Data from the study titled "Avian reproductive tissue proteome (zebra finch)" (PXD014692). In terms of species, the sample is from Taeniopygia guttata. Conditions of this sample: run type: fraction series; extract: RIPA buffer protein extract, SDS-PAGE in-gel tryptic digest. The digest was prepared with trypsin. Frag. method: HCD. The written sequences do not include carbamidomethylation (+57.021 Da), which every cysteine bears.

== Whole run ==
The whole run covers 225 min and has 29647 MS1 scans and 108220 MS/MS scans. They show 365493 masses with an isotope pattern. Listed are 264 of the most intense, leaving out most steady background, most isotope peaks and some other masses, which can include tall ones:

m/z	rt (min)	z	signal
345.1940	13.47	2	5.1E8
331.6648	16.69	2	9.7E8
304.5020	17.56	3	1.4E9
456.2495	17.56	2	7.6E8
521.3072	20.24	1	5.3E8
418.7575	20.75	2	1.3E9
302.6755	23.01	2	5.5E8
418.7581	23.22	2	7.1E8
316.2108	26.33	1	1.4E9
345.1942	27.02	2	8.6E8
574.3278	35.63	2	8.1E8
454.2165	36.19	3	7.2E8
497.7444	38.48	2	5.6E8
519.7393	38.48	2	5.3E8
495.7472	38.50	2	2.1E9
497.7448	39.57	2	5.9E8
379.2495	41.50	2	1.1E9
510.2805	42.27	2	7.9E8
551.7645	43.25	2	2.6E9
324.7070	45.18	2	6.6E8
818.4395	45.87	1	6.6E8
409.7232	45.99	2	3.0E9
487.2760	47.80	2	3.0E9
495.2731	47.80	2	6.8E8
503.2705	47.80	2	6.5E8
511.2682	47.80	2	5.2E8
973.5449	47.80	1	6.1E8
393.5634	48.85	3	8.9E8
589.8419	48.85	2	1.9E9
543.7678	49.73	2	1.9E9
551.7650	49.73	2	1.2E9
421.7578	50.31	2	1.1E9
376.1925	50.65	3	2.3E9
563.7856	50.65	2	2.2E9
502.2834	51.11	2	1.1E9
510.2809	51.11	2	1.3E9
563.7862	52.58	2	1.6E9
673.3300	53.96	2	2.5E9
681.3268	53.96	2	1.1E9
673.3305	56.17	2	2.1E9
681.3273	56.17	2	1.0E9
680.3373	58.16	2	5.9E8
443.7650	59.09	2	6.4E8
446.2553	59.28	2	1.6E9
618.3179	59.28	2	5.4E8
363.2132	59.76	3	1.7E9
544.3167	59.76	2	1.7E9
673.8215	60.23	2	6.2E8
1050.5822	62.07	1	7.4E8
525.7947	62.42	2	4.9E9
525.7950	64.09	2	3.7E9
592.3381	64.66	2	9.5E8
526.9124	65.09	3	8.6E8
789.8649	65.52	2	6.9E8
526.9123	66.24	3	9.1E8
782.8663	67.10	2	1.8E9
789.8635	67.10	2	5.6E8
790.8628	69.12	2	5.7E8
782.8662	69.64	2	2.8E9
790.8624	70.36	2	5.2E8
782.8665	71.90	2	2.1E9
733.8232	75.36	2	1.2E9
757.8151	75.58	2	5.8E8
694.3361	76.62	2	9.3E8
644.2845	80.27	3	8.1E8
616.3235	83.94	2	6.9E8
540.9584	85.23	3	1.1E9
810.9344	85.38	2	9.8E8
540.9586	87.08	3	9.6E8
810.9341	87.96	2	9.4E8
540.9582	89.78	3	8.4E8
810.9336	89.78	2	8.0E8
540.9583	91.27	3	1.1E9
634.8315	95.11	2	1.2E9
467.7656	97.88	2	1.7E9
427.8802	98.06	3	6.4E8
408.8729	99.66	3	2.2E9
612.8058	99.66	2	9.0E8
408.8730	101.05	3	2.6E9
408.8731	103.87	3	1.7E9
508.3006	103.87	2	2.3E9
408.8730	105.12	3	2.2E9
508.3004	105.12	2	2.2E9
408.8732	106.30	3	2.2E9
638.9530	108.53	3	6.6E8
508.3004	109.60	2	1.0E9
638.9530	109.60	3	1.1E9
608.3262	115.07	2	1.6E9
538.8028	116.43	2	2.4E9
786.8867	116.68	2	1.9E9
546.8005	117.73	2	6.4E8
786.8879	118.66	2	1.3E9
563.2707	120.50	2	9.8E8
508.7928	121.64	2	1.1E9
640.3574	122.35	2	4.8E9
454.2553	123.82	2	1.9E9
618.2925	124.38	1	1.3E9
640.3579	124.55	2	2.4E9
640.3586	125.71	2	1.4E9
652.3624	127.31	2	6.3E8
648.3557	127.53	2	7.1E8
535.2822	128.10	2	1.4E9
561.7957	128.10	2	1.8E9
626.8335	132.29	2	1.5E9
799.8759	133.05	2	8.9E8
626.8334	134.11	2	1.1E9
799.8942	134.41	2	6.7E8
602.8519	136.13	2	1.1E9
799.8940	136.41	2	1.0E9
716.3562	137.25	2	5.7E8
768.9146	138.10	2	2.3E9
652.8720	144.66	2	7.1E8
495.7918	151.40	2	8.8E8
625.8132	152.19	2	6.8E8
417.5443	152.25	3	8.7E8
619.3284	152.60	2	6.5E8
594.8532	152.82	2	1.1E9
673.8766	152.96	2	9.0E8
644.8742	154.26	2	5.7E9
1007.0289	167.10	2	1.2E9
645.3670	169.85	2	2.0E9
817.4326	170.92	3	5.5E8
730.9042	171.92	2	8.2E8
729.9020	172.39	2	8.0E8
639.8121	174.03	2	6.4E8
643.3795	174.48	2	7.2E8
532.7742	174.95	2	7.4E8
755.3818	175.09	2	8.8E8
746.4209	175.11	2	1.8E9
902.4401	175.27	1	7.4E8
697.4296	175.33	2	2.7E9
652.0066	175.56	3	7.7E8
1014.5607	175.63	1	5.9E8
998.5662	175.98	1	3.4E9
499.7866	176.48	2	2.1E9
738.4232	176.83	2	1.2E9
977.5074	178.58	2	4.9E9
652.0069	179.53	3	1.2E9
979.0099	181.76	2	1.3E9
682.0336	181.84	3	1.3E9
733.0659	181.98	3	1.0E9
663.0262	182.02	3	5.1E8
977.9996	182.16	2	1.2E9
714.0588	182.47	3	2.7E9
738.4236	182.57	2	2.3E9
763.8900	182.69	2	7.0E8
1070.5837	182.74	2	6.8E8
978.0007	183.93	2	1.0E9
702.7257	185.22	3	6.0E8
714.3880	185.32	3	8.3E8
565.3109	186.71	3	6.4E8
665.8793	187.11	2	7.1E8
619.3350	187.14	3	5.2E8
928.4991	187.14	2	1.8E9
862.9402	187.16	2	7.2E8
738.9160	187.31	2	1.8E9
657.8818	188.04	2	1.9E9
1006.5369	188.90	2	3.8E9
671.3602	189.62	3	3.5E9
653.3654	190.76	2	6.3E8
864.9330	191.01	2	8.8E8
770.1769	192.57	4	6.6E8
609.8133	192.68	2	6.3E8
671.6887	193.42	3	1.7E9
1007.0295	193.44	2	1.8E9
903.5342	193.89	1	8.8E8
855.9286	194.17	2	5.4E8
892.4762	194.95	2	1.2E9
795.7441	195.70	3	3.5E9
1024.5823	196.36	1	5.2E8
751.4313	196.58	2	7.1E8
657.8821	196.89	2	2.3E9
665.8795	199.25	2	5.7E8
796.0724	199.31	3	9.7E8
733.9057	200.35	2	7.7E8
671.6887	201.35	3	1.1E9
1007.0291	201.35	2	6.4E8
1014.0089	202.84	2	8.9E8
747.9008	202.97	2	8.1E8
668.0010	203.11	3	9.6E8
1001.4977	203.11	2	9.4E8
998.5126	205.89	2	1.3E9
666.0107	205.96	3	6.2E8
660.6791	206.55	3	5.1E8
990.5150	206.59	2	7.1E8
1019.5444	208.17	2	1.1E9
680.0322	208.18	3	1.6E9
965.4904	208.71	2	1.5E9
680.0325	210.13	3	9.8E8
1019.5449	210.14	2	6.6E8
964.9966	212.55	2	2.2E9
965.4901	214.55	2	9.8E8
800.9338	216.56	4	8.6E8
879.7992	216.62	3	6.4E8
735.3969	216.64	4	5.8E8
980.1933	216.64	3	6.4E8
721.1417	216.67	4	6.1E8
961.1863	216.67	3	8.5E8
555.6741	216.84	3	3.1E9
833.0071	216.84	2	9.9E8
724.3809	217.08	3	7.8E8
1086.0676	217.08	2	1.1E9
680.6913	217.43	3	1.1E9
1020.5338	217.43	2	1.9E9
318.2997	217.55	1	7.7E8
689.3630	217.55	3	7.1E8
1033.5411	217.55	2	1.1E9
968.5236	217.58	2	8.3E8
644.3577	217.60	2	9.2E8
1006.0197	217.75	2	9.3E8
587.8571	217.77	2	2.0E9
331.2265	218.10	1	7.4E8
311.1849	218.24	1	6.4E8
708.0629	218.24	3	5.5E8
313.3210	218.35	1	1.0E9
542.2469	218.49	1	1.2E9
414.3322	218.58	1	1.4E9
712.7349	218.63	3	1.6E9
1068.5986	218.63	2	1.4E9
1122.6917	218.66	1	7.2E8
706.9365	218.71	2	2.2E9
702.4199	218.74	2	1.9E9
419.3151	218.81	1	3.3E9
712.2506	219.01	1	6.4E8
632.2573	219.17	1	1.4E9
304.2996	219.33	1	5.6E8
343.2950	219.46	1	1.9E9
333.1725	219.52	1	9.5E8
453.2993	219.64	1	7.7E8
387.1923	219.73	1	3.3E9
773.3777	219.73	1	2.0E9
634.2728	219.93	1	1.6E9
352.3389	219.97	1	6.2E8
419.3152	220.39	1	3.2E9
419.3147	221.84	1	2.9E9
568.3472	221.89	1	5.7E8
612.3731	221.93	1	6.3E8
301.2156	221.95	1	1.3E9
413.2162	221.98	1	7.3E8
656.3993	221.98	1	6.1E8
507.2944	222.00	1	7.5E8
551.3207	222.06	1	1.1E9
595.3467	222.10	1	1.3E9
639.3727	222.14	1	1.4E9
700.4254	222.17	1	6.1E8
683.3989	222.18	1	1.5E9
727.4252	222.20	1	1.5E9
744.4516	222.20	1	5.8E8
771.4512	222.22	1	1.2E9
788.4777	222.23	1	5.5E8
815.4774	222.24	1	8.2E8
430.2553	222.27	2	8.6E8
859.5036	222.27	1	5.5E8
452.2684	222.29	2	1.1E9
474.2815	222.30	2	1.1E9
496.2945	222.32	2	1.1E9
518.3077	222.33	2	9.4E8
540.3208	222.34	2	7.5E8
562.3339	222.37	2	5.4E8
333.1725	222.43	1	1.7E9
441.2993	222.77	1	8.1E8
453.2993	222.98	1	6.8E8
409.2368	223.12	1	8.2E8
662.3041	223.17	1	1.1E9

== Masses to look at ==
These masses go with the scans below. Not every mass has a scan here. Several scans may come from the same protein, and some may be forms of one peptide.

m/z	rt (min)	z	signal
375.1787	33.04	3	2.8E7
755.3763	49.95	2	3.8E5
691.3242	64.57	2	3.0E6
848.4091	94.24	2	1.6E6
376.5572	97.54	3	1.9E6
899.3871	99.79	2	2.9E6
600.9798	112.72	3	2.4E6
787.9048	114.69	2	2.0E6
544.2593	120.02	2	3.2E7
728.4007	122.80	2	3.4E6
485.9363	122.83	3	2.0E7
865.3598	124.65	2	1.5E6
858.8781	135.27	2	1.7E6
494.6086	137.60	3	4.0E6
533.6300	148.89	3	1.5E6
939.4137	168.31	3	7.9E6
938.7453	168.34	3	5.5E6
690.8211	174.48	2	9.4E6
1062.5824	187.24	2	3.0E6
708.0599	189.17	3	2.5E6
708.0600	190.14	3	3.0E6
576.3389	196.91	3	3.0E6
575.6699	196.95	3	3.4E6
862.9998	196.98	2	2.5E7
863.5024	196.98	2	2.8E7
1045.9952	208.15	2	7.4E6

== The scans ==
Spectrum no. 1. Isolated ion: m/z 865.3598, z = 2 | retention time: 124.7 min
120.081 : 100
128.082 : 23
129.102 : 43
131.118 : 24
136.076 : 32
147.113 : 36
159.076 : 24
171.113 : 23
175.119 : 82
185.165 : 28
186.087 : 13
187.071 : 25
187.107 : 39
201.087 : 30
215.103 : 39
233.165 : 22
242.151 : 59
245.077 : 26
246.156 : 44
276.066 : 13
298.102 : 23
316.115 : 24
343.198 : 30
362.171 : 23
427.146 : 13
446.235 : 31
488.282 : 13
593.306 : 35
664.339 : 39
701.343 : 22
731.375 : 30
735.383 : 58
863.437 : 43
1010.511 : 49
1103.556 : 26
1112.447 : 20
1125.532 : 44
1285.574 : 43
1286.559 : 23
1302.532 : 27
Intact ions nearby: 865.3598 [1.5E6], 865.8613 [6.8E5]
Candidate peptides:
1. EDAECDFQAAFAEAR (confident)
From: LIM domain 7 (LMO7, H0ZQM6)
Assignments:
- imm F, 120.08
- DA-CO internal, 159.08
- y(1), 175.12
- DA internal, 187.07
- AE internal, 201.09
- b(2), 245.08
- y(2), 246.16
- CD internal, 276.07
- b(3)-H2O, 298.10
- b(3), 316.12
- b(4)-H2O, 427.15
- y(4), 446.24
- y(5), 593.31
- y(6), 664.34
- y(7), 735.38
- y(8), 863.44
- y(9), 1010.51
- y(10), 1125.53
- y(11), 1285.57

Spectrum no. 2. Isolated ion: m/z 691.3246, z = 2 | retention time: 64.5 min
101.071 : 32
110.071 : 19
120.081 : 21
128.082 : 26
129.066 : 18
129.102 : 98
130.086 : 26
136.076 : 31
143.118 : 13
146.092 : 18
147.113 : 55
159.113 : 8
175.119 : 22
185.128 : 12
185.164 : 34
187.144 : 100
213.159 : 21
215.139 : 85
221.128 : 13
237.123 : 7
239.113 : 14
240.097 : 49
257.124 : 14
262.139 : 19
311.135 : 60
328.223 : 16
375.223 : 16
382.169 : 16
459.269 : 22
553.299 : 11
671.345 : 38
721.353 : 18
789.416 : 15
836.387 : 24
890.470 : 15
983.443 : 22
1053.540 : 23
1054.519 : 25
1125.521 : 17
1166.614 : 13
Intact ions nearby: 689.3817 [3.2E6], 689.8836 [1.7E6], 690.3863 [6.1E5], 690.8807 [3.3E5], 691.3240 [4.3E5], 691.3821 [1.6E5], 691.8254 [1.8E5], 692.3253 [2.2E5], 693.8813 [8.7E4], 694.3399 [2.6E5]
Candidate peptides:
1. QQAAFDSCVLDK (confident)
From: NADH dehydrogenase [ubiquinone] 1 alpha subcomplex subunit 8 (B5FYB4)
Assignments:
- a(1), 101.07
- imm F, 120.08
- y(1)-H2O, 129.10
- y(1)-NH3, 130.09
- y(1), 147.11
- b(2)-H2O, 239.11
- b(2)-NH3, 240.10
- b(2), 257.12
- y(2), 262.14
- b(3)-NH3, 311.14
- y(3), 375.22
- b(4)-NH3, 382.17
- y(6), 721.35
- y(7), 836.39
- y(8), 983.44
- y(10), 1125.52

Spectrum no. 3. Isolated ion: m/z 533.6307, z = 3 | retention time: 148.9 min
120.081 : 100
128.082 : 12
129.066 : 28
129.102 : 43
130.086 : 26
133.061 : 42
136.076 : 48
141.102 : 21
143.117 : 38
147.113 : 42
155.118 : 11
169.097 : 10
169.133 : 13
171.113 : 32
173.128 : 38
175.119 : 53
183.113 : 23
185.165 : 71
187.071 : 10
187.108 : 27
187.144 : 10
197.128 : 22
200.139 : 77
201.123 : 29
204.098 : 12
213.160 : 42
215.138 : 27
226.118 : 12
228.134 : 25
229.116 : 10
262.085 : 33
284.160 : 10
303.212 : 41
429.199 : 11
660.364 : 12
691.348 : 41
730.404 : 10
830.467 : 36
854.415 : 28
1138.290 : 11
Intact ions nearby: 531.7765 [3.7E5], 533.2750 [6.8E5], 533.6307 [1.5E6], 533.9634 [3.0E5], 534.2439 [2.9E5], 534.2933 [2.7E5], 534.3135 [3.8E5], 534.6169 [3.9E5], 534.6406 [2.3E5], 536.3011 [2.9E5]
Candidate peptides:
1. NLGLEEIGIELDKR (probable)
From: Dihydrolipoyl dehydrogenase (DLD, H0YYH1)
Assignments:
- y(1), 175.12
- a(2), 200.14
- b(2), 228.13
- y(2), 303.21
- y(5), 660.36
- y(7), 830.47

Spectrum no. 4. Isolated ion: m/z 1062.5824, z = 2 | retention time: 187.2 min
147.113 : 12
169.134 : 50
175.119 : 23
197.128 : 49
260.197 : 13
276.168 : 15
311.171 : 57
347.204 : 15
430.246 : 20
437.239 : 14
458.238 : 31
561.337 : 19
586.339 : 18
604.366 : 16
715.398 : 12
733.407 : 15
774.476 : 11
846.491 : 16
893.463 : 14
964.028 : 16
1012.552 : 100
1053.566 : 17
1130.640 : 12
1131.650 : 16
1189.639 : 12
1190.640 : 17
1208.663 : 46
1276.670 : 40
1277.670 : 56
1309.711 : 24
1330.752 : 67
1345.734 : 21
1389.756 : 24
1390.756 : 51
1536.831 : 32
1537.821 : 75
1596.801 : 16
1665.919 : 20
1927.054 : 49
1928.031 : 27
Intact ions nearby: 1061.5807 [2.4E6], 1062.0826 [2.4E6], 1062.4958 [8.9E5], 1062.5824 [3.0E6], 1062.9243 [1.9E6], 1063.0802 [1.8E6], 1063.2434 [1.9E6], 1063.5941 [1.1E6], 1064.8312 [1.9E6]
Candidate peptides:
1. VPPLEELDVQ[Deamidated]EVAVSSAVLK as its M+1 isotope (probable)
From: NADH dehydrogenase [ubiquinone] 1 alpha subcomplex subunit 8 (B5FYB4)
Assignments:
- y(1), 147.11
- a(2), 169.13
- b(2), 197.13
- y(2), 260.20
- b(3)-H2O, 276.17
- PPLE internal, 437.24
- y(6), 604.37
- y(8), 774.48
- b(8), 893.46
- y(18)++, 964.03
- y(19)++, 1012.55
- precursor-NH3++, 1053.57
- y(13), 1345.73
- y(18), 1927.05

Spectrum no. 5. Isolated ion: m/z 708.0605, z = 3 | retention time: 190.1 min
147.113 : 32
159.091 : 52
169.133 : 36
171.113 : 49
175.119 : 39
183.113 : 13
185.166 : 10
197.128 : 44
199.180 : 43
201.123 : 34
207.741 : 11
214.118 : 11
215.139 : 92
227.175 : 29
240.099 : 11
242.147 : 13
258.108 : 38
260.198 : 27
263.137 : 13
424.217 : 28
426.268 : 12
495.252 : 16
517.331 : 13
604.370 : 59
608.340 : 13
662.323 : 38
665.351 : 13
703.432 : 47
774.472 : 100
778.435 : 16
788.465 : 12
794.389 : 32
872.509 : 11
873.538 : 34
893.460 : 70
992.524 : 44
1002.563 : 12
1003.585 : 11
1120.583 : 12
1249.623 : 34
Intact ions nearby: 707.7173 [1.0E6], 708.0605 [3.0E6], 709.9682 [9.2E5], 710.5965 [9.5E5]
Candidate peptides:
1. VPPLEELDVQEVAVSSAVLK (confident)
From: NADH dehydrogenase [ubiquinone] 1 alpha subcomplex subunit 8 (B5FYB4)
Assignments:
- y(1), 147.11
- a(2), 169.13
- VA internal, 171.11
- b(2), 197.13
- QE-H2O internal, 240.10
- QE internal, 258.11
- y(2), 260.20
- y(5), 517.33
- y(6), 604.37
- b(6), 665.35
- y(7), 703.43
- y(8), 774.47
- b(7), 778.44
- y(9), 873.54
- b(8), 893.46
- b(9), 992.52
- b(10), 1120.58
- b(11), 1249.62

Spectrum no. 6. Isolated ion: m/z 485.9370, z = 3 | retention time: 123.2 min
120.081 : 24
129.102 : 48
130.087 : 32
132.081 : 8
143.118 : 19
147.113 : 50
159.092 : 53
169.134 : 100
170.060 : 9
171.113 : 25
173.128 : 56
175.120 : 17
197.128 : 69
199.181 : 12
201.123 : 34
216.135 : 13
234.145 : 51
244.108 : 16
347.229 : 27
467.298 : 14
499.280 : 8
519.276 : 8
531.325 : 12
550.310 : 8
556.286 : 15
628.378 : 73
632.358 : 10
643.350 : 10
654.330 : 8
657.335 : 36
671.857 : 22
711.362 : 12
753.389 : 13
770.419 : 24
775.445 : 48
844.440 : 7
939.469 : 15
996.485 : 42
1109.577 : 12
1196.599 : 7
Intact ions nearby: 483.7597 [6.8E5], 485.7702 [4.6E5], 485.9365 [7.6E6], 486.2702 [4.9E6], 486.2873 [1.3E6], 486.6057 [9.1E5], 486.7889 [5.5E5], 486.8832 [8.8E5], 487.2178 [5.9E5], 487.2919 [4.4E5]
Candidate peptides:
1. LGWVRPDLGDLSK (confident)
From: NADH dehydrogenase [ubiquinone] 1 alpha subcomplex subunit 8 (B5FYB4)
Assignments:
- y(1)-H2O, 129.10
- y(1)-NH3, 130.09
- a(2), 143.12
- y(1), 147.11
- imm W, 159.09
- b(2), 171.11
- y(2)-H2O, 216.14
- y(2), 234.15
- y(3), 347.23
- GWVR internal, 499.28
- y(5), 519.28
- y(10)++, 550.31
- y(6), 632.36
- y(11)++, 643.35
- y(12)++, 671.86
- y(8), 844.44
- b(10), 1109.58

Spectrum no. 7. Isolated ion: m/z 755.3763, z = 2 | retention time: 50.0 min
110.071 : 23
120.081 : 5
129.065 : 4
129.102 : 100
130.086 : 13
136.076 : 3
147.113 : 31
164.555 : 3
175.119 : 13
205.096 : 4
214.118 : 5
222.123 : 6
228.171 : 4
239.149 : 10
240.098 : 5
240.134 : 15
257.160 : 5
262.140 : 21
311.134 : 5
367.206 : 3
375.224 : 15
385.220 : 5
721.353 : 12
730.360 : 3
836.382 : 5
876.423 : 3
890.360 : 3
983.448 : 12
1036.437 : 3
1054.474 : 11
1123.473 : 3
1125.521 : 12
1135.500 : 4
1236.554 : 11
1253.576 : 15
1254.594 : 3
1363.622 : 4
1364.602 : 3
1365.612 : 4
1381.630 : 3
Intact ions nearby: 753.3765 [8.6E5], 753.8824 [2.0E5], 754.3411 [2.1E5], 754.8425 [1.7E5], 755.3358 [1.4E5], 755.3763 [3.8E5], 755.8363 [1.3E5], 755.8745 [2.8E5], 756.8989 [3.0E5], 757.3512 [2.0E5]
Against scan 2, this peptide measures about 128.10 Da heavier. The peaks in common include scan 2's y(1), y(2), y(3), y(6), y(7), y(8) and y(10). Shifted by that mass: scan 2's b(2) to 385.22 (b(3) here).
Candidate peptides:
1. KQQAAFDSCVLDK (probable)
From: NADH dehydrogenase [ubiquinone] 1 alpha subcomplex subunit 8 (B5FYB4)
Assignments:
- imm F, 120.08
- y(1)-H2O, 129.10
- y(1)-NH3, 130.09
- y(1), 147.11
- b(2)-H2O, 239.15
- b(2)-NH3, 240.13
- b(2), 257.16
- y(2), 262.14
- b(3)-H2O, 367.21
- y(3), 375.22
- b(3), 385.22
- y(6), 721.35
- y(7), 836.38
- b(8), 876.42
- y(8), 983.45
- b(9), 1036.44
- y(9), 1054.47
- y(10), 1125.52
- b(10), 1135.50
- y(11)-NH3, 1236.55
- y(11), 1253.58
- b(12), 1363.62
- y(12)-NH3, 1364.60
- y(12)-NH3 13C, 1365.61
- y(12), 1381.63

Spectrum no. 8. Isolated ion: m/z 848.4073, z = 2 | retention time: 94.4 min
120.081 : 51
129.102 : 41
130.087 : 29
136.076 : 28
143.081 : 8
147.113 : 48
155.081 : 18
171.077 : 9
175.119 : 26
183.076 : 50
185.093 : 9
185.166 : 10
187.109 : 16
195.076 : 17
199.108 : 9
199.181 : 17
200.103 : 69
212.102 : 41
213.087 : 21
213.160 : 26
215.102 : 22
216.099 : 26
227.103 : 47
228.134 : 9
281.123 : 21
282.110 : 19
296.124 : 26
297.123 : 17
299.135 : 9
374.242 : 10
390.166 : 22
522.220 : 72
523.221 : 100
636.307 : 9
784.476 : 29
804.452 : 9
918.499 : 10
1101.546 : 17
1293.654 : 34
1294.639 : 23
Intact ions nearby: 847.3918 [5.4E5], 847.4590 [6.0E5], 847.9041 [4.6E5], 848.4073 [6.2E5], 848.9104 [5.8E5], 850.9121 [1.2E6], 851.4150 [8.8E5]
Candidate peptides:
1. AQSDPDYNGPYLNLK as its M+1 isotope (probable)
From: LIM domain 7 (LMO7, H0ZQM6)
Assignments:
- y(1)-H2O, 129.10
- y(1)-NH3, 130.09
- imm Y, 136.08
- y(1), 147.11
- b(2)-NH3, 183.08
- b(2), 200.10
- y(3), 374.24
- y(7), 804.45
- y(8), 918.50
- y(11), 1293.65

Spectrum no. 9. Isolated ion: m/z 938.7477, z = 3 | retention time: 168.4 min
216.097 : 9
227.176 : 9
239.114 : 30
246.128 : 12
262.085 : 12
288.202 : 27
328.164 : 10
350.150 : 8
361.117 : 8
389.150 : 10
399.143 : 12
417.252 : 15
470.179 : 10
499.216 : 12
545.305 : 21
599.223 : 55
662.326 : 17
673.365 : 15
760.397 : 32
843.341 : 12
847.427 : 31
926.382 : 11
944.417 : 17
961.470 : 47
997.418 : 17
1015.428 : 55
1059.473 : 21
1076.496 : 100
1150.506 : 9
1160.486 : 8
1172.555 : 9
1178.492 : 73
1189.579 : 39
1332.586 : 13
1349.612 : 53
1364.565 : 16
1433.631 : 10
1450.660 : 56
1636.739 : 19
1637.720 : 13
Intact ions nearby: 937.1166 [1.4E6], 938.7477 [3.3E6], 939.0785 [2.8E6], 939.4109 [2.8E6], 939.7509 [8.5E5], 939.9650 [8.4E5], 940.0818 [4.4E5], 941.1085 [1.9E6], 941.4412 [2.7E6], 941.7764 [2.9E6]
Candidate peptides:
1. THCAEPFTAYWTCIDNSSQQELR (confident)
From: NADH dehydrogenase [ubiquinone] 1 alpha subcomplex subunit 8 (B5FYB4)
Assignments:
- SQ internal, 216.10
- b(2), 239.11
- TC internal, 262.09
- y(2), 288.20
- YW internal, 350.15
- CAE internal, 361.12
- CID internal, 389.15
- b(3), 399.14
- b(4), 470.18
- b(9)-H2O++, 499.22
- y(4), 545.31
- b(5), 599.22
- y(5), 673.37
- y(6), 760.40
- b(7), 843.34
- y(7), 847.43
- b(8)-H2O, 926.38
- y(8), 961.47
- b(9)-H2O, 997.42
- b(9), 1015.43
- y(9)-NH3, 1059.47
- y(9), 1076.50
- a(10), 1150.51
- b(10)-H2O, 1160.49
- y(10)-NH3, 1172.56
- b(10), 1178.49
- y(10), 1189.58
- y(11)-NH3, 1332.59
- y(11), 1349.61
- b(11), 1364.57
- y(12)-NH3, 1433.63
- y(12), 1450.66
- y(13), 1636.74

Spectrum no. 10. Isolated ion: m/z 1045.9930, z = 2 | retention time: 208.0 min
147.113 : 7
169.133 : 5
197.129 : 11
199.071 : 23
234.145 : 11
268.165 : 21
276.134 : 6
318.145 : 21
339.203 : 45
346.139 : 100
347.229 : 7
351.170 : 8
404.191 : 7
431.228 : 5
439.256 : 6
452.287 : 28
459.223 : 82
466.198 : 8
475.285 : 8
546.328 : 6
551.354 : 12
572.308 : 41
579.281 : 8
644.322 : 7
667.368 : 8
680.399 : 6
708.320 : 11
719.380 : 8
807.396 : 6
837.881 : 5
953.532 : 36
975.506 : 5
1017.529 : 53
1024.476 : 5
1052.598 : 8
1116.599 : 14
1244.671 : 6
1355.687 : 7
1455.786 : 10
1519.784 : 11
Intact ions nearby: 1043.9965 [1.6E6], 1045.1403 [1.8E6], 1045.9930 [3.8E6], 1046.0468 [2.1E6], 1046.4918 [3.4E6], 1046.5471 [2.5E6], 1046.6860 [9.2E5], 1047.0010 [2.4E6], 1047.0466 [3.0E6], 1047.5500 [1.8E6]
Candidate peptides: no reliable match

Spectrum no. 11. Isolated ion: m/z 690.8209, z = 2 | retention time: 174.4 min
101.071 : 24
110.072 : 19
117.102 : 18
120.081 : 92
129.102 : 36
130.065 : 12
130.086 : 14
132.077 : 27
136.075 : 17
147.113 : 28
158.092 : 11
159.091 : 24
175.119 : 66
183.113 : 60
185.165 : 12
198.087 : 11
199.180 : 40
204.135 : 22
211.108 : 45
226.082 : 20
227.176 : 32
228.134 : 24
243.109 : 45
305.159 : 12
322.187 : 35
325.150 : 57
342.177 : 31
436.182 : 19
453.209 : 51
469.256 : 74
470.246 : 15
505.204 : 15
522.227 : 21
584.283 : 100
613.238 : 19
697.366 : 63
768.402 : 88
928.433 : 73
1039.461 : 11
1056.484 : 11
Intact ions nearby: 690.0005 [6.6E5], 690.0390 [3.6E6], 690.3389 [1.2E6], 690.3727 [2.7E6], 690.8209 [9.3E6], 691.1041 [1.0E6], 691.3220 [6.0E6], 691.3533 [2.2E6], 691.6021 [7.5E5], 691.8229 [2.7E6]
Candidate peptides:
1. [Gln->pyro-Glu]-QVNQCAIDFFR (confident)
From: NADH dehydrogenase [ubiquinone] 1 alpha subcomplex subunit 8 (B5FYB4)
Assignments:
- imm Q, 101.07
- imm F, 120.08
- y(1)-NH3, 158.09
- y(1), 175.12
- a(2), 183.11
- b(2), 211.11
- NQ internal, 243.11
- y(2)-NH3, 305.16
- y(2), 322.19
- b(3), 325.15
- VNQ internal, 342.18
- b(4)-NH3, 436.18
- b(4), 453.21
- y(3), 469.26
- y(4), 584.28
- b(5), 613.24
- y(5), 697.37
- y(6), 768.40
- y(7), 928.43
- y(8)-NH3, 1039.46
- y(8), 1056.48

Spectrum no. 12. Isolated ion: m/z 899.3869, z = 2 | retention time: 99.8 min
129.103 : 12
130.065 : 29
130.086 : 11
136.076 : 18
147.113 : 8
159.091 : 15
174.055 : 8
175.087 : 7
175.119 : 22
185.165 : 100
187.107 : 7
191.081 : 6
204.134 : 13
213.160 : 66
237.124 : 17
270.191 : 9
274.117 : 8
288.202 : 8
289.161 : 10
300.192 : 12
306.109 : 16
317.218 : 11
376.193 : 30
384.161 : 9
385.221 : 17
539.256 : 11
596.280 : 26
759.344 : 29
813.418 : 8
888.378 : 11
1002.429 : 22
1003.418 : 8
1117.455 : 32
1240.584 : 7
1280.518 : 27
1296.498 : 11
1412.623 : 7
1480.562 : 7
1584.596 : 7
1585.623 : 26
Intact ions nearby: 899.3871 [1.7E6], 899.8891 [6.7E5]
Candidate peptides: unassigned

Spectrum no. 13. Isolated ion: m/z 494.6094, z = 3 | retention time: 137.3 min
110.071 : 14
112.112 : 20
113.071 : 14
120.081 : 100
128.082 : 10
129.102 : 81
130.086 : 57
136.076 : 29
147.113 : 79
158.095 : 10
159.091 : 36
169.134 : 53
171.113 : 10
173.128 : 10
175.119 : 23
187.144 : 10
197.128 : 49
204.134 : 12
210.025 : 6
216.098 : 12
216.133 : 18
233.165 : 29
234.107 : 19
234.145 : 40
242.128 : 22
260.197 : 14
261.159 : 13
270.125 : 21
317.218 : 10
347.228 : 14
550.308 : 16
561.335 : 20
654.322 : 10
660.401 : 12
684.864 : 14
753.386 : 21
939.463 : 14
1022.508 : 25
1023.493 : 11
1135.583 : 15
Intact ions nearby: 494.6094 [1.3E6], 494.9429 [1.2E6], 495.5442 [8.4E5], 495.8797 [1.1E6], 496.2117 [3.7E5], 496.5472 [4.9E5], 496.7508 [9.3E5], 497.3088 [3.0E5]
Candidate peptides:
1. [Delta:H(2)C(2)]-LGWVRPDLGDLSK (unlikely)
From: NADH dehydrogenase [ubiquinone] 1 alpha subcomplex subunit 8 (B5FYB4), if the peptide is right
Assignments:
- a(1), 112.11
- y(1)-H2O, 129.10
- y(1)-NH3, 130.09
- y(1), 147.11
- imm W, 159.09
- a(2), 169.13
- b(2), 197.13
- y(2)-H2O, 216.13
- y(2), 234.15
- y(3), 347.23
- y(10)++, 550.31
- b(10), 1135.58

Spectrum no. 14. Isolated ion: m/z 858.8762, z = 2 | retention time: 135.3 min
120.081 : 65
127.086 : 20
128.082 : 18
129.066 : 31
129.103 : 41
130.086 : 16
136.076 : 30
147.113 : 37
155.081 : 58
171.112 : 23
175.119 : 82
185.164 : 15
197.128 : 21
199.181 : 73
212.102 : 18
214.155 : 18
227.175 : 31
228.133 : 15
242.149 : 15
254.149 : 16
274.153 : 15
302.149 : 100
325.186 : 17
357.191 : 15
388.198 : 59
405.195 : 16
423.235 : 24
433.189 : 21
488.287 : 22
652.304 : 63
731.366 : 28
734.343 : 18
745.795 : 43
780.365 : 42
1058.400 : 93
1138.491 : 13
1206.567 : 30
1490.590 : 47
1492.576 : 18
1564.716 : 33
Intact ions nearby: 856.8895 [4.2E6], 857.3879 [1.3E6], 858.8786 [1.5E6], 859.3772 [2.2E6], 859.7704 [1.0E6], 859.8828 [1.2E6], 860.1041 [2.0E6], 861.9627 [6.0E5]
Candidate peptides:
1. YAM[Oxidation]EPEEFDSDVLR (possible)
From: Protein disulfide-isomerase (PDIA4, H0YU55), if the peptide is right
Assignments:
- imm F, 120.08
- imm Y, 136.08
- y(1), 175.12
- y(10), 1206.57

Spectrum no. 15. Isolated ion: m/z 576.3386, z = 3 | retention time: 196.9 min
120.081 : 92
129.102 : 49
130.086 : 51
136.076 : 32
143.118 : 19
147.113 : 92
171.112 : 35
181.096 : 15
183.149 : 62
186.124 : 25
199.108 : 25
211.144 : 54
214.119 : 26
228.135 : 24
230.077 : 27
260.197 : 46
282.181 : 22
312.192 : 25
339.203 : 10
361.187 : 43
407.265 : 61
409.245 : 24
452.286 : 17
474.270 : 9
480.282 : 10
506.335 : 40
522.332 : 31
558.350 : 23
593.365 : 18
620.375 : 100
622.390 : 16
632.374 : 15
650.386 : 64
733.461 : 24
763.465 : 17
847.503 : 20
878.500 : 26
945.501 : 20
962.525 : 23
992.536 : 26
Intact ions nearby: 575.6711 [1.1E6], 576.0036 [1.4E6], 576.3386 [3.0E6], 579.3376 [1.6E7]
Candidate peptides:
1. LPTPIAGLDNINVFLK as its M+2 isotope (probable)
From: LIM domain 7 (LMO7, H0ZQM6)
Assignments:
- imm F, 120.08
- y(1)-H2O, 129.10
- y(1)-NH3, 130.09
- GL-CO internal, 143.12
- y(1), 147.11
- GL internal, 171.11
- PT-H2O internal, 181.10
- a(2), 183.15
- NV-CO internal, 186.12
- PT internal, 199.11
- b(2), 211.14
- NV internal, 214.12
- NI internal, 228.14
- DN internal, 230.08
- y(2), 260.20
- PIA internal, 282.18
- b(3), 312.19
- PIAG internal, 339.20
- NVF internal, 361.19
- y(3), 407.27
- b(4), 409.25
- PIAGL internal, 452.29
- INVF internal, 474.27
- PTPIA internal, 480.28
- y(4), 506.34
- b(5), 522.33
- b(6), 593.37
- y(5), 620.38
- a(7), 622.39
- b(7)-H2O, 632.37
- b(7), 650.39
- y(6), 733.46
- b(8), 763.47
- y(7), 847.50
- b(9), 878.50
- y(8)-NH3, 945.50
- y(8), 962.53
- b(10), 992.54

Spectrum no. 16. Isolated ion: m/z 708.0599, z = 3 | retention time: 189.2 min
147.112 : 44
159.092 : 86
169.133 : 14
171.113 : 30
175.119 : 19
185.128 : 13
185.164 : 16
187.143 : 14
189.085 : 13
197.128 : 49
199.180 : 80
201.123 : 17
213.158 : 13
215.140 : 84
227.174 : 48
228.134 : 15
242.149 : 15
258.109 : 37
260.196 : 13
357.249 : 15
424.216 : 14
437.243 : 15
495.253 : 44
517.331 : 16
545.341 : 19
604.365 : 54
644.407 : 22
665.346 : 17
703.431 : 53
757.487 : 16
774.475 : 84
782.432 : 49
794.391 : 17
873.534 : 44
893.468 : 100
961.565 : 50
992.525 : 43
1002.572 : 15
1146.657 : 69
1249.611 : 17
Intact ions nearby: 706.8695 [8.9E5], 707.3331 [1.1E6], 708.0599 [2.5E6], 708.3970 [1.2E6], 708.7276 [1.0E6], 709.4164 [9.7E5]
The same precursor as scan 5. The peaks in common include that scan's b(11), y(1), y(2), y(5), y(6), y(7), y(8) and y(9).
Candidate peptides:
1. VPPLEELDVQEVAVSSAVLK (confident)
From: NADH dehydrogenase [ubiquinone] 1 alpha subcomplex subunit 8 (B5FYB4)
Assignments:
- y(1), 147.11
- a(2), 169.13
- VA internal, 171.11
- VL-CO internal, 185.16
- b(2), 197.13
- VL internal, 213.16
- VQ internal, 228.13
- QE internal, 258.11
- y(2), 260.20
- y(5), 517.33
- y(6), 604.37
- b(6), 665.35
- y(7), 703.43
- y(8), 774.48
- y(9), 873.53
- b(8), 893.47
- b(9), 992.53
- y(10), 1002.57
- b(11), 1249.61

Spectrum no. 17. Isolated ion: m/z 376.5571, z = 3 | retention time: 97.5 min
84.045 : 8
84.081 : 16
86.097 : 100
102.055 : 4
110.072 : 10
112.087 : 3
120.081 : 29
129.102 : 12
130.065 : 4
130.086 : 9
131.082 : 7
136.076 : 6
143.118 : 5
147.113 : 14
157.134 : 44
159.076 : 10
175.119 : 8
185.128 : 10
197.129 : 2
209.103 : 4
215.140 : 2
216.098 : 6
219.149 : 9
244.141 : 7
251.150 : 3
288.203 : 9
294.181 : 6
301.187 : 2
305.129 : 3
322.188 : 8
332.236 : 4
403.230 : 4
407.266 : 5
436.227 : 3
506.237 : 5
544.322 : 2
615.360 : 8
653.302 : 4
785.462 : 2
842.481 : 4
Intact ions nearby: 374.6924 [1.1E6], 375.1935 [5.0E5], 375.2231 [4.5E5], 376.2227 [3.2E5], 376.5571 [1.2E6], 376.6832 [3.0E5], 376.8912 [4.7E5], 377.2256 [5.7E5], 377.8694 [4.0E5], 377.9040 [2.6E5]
Candidate peptides:
1. ALTGGIAHLFK (confident)
From: Dihydrolipoyl dehydrogenase (DLD, H0YYH1)
Assignments:
- imm K-NH3, 84.08
- imm L/I, 86.10
- imm H, 110.07
- imm F, 120.08
- y(1)-H2O, 129.10
- y(1)-NH3, 130.09
- TG-CO internal, 131.08
- y(1), 147.11
- a(2), 157.13
- TG internal, 159.08
- b(2), 185.13
- LT-H2O internal, 197.13
- AH internal, 209.10
- LT internal, 215.14
- TGG internal, 216.10
- HL internal, 251.15
- y(2), 294.18
- IAH internal, 322.19
- y(3), 407.27
- y(4), 544.32
- y(5), 615.36
- y(7), 785.46
- y(8), 842.48

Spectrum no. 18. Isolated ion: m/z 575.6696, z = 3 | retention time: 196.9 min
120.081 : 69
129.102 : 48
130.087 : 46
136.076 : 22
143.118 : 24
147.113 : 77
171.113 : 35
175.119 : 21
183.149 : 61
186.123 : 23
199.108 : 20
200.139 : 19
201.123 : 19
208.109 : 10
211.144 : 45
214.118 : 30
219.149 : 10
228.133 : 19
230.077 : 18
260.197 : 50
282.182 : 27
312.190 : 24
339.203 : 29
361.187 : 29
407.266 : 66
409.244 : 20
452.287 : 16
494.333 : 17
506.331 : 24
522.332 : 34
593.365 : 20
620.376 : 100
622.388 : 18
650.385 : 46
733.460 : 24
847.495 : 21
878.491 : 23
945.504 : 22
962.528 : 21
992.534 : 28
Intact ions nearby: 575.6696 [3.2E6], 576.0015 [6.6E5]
Candidate peptides:
1. LPTPIAGLDNINVFLK (confident)
From: LIM domain 7 (LMO7, H0ZQM6)
Assignments:
- imm F, 120.08
- y(1)-H2O, 129.10
- y(1)-NH3, 130.09
- GL-CO internal, 143.12
- y(1), 147.11
- GL internal, 171.11
- a(2), 183.15
- NV-CO internal, 186.12
- PT internal, 199.11
- NI-CO internal, 200.14
- b(2), 211.14
- NV internal, 214.12
- NI internal, 228.13
- DN internal, 230.08
- y(2), 260.20
- PIA internal, 282.18
- b(3), 312.19
- PIAG internal, 339.20
- NVF internal, 361.19
- y(3), 407.27
- b(4), 409.24
- PIAGL internal, 452.29
- a(5), 494.33
- y(4), 506.33
- b(5), 522.33
- b(6), 593.37
- y(5), 620.38
- a(7), 622.39
- b(7), 650.39
- y(6), 733.46
- y(7), 847.50
- b(9), 878.49
- y(8)-NH3, 945.50
- y(8), 962.53
- b(10), 992.53

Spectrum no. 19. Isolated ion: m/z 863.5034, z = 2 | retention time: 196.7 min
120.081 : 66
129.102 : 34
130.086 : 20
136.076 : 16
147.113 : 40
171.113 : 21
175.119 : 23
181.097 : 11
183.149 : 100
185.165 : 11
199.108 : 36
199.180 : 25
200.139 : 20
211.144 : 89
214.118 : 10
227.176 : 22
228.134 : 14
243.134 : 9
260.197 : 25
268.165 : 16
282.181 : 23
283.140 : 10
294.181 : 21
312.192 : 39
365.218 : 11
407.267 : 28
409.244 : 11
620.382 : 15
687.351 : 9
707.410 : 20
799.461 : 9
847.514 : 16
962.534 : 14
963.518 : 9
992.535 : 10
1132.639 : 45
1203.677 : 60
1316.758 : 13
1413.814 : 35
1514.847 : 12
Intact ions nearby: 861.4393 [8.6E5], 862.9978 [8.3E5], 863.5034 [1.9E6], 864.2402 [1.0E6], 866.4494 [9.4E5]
Candidate peptides:
1. LPTPIAGLDNINVFLK as its M+1 isotope (confident)
From: LIM domain 7 (LMO7, H0ZQM6)
Assignments:
- imm F, 120.08
- y(1)-H2O, 129.10
- y(1)-NH3, 130.09
- y(1), 147.11
- GL internal, 171.11
- PT-H2O internal, 181.10
- a(2), 183.15
- PT internal, 199.11
- NI-CO internal, 200.14
- b(2), 211.14
- NV internal, 214.12
- NI internal, 228.13
- y(2), 260.20
- PIA internal, 282.18
- b(3)-H2O, 294.18
- b(3), 312.19
- y(3), 407.27
- b(4), 409.24
- y(5), 620.38
- y(13)++, 707.41
- y(7), 847.51
- y(8), 962.53
- b(10), 992.54
- y(10), 1132.64
- y(11), 1203.68
- y(12), 1316.76
- y(13), 1413.81
- y(14), 1514.85

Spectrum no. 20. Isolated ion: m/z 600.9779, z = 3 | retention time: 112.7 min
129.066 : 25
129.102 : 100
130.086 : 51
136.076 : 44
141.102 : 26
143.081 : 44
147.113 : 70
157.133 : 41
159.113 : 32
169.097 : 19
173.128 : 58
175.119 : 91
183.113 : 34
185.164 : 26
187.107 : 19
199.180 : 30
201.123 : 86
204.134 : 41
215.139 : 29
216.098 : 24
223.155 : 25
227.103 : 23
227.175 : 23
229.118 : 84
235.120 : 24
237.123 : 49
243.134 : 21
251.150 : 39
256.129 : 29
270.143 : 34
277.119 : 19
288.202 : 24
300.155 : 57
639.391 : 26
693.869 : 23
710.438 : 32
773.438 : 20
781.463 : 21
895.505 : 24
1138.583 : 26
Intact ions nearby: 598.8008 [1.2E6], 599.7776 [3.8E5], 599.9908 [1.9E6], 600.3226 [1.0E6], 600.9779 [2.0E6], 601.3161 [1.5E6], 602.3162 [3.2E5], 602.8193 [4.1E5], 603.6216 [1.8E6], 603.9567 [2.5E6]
Candidate peptides:
1. ISSVFEDQNAATHLIR (confident)
From: [Pyruvate dehydrogenase [acetyl-transferring]]-phosphatase 1, mitochondrial (PDP1, A0A674HQ78)
Assignments:
- a(2), 173.13
- y(1), 175.12
- b(2)-H2O, 183.11
- b(2), 201.12
- b(3)-H2O, 270.14
- y(2), 288.20
- y(5), 639.39
- y(6), 710.44
- y(7), 781.46
- y(8), 895.51
- y(10), 1138.58

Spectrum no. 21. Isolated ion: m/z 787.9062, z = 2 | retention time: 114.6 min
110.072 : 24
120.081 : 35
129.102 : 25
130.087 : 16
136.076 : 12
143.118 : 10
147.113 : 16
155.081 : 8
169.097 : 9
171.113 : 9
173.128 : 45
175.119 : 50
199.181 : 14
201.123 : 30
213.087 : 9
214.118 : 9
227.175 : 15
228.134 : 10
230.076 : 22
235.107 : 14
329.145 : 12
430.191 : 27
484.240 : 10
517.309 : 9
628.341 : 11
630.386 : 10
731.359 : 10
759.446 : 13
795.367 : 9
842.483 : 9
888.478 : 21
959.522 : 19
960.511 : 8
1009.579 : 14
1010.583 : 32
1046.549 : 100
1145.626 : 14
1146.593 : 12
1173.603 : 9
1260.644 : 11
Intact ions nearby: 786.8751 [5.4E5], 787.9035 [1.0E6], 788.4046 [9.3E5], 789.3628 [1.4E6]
Candidate peptides:
1. SLNDVSAEELQTLR (confident)
From: LIM domain 7 (LMO7, H0ZQM6)
Assignments:
- a(2), 173.13
- y(1), 175.12
- b(2), 201.12
- LN internal, 228.13
- ND internal, 230.08
- NDV internal, 329.15
- b(4), 430.19
- y(4), 517.31
- y(7), 888.48
- y(8), 959.52
- y(9), 1046.55
- y(10), 1145.63
- y(11), 1260.64

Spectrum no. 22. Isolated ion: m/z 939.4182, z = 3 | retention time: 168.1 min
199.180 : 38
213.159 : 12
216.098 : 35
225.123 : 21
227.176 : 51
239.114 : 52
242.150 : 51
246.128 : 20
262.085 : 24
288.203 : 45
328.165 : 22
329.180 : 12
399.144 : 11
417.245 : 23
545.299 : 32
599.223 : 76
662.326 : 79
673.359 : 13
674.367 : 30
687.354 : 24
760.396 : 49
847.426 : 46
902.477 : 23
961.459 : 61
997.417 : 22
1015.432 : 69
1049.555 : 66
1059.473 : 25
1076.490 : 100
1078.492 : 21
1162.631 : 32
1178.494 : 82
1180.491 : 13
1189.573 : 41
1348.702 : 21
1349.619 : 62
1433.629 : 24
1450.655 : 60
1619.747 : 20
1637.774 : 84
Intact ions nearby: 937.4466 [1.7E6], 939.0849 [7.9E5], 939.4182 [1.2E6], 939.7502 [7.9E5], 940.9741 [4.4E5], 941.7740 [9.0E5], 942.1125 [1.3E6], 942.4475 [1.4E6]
Candidate peptides:
1. THCAEPFTAYWTCIDNSSQQELR as its M+2 isotope (confident)
From: NADH dehydrogenase [ubiquinone] 1 alpha subcomplex subunit 8 (B5FYB4)
Assignments:
- SQ internal, 216.10
- b(2), 239.11
- TC internal, 262.09
- y(2), 288.20
- b(3), 399.14
- y(3), 417.25
- y(4), 545.30
- b(5), 599.22
- y(5), 673.36
- y(5) 13C, 674.37
- y(6), 760.40
- y(7), 847.43
- y(8), 961.46
- b(9)-H2O, 997.42
- b(9), 1015.43
- y(9)-NH3, 1059.47
- y(9), 1076.49
- b(10), 1178.49
- y(10), 1189.57
- y(11), 1349.62
- y(12)-NH3, 1433.63
- y(12), 1450.66

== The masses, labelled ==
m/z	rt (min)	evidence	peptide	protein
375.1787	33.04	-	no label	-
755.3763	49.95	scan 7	KQQAAFDSCVLDK	NADH dehydrogenase [ubiquinone] 1 alpha subcomplex subunit 8 (B5FYB4)
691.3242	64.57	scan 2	QQAAFDSCVLDK	NADH dehydrogenase [ubiquinone] 1 alpha subcomplex subunit 8 (B5FYB4)
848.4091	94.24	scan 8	AQSDPDYNGPYLNLK as its M+1 isotope	LMO7
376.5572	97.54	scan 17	ALTGGIAHLFK	DLD
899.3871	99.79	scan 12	no label	-
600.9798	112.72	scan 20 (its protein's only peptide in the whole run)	ISSVFEDQNAATHLIR	PDP1 (rests on one peptide)
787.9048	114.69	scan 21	SLNDVSAEELQTLR	LMO7
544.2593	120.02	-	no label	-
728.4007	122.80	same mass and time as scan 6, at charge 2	LGWVRPDLGDLSK	NADH dehydrogenase [ubiquinone] 1 alpha subcomplex subunit 8 (B5FYB4)
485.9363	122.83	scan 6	LGWVRPDLGDLSK	NADH dehydrogenase [ubiquinone] 1 alpha subcomplex subunit 8 (B5FYB4)
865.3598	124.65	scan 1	EDAECDFQAAFAEAR	LMO7
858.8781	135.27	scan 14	YAM[Oxidation]EPEEFDSDVLR (uncertain)	PDIA4, if the peptide is right
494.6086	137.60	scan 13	[Delta:H(2)C(2)]-LGWVRPDLGDLSK (only a guess)	NADH dehydrogenase [ubiquinone] 1 alpha subcomplex subunit 8 (B5FYB4), if the peptide is right
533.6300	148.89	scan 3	NLGLEEIGIELDKR	DLD
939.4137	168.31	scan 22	THCAEPFTAYWTCIDNSSQQELR as its M+2 isotope	NADH dehydrogenase [ubiquinone] 1 alpha subcomplex subunit 8 (B5FYB4)
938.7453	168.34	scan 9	THCAEPFTAYWTCIDNSSQQELR	NADH dehydrogenase [ubiquinone] 1 alpha subcomplex subunit 8 (B5FYB4)
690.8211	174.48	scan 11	[Gln->pyro-Glu]-QVNQCAIDFFR	NADH dehydrogenase [ubiquinone] 1 alpha subcomplex subunit 8 (B5FYB4)
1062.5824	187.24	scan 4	VPPLEELDVQ[Deamidated]EVAVSSAVLK as its M+1 isotope	NADH dehydrogenase [ubiquinone] 1 alpha subcomplex subunit 8 (B5FYB4)
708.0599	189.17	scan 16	VPPLEELDVQEVAVSSAVLK	NADH dehydrogenase [ubiquinone] 1 alpha subcomplex subunit 8 (B5FYB4)
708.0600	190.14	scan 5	VPPLEELDVQEVAVSSAVLK	NADH dehydrogenase [ubiquinone] 1 alpha subcomplex subunit 8 (B5FYB4)
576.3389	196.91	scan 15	LPTPIAGLDNINVFLK as its M+2 isotope	LMO7
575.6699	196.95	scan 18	LPTPIAGLDNINVFLK	LMO7
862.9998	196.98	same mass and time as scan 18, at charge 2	LPTPIAGLDNINVFLK	LMO7
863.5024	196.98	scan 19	LPTPIAGLDNINVFLK as its M+1 isotope	LMO7
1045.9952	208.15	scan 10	no label	-

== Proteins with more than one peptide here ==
- Scans 1, 8, 15, 18, 19 and 21: 4 peptides of LIM domain 7 (LMO7, H0ZQM6). These scans cover residues 5-19, 63-78, 128-142 and 720-733 of its 1702 residues.
- Scans 2, 4, 5, 6, 7, 9, 11, 16 and 22: 6 peptides of NADH dehydrogenase [ubiquinone] 1 alpha subcomplex subunit 8 (B5FYB4). These scans cover residues 7-26, 62-72, 76-98 and 102-127 of its 172 residues. Scan 13 may belong here too.
- Scans 3 and 17: 2 peptides of Dihydrolipoyl dehydrogenase (DLD, H0YYH1). These scans cover residues 169-179 and 357-370 of its 545 residues.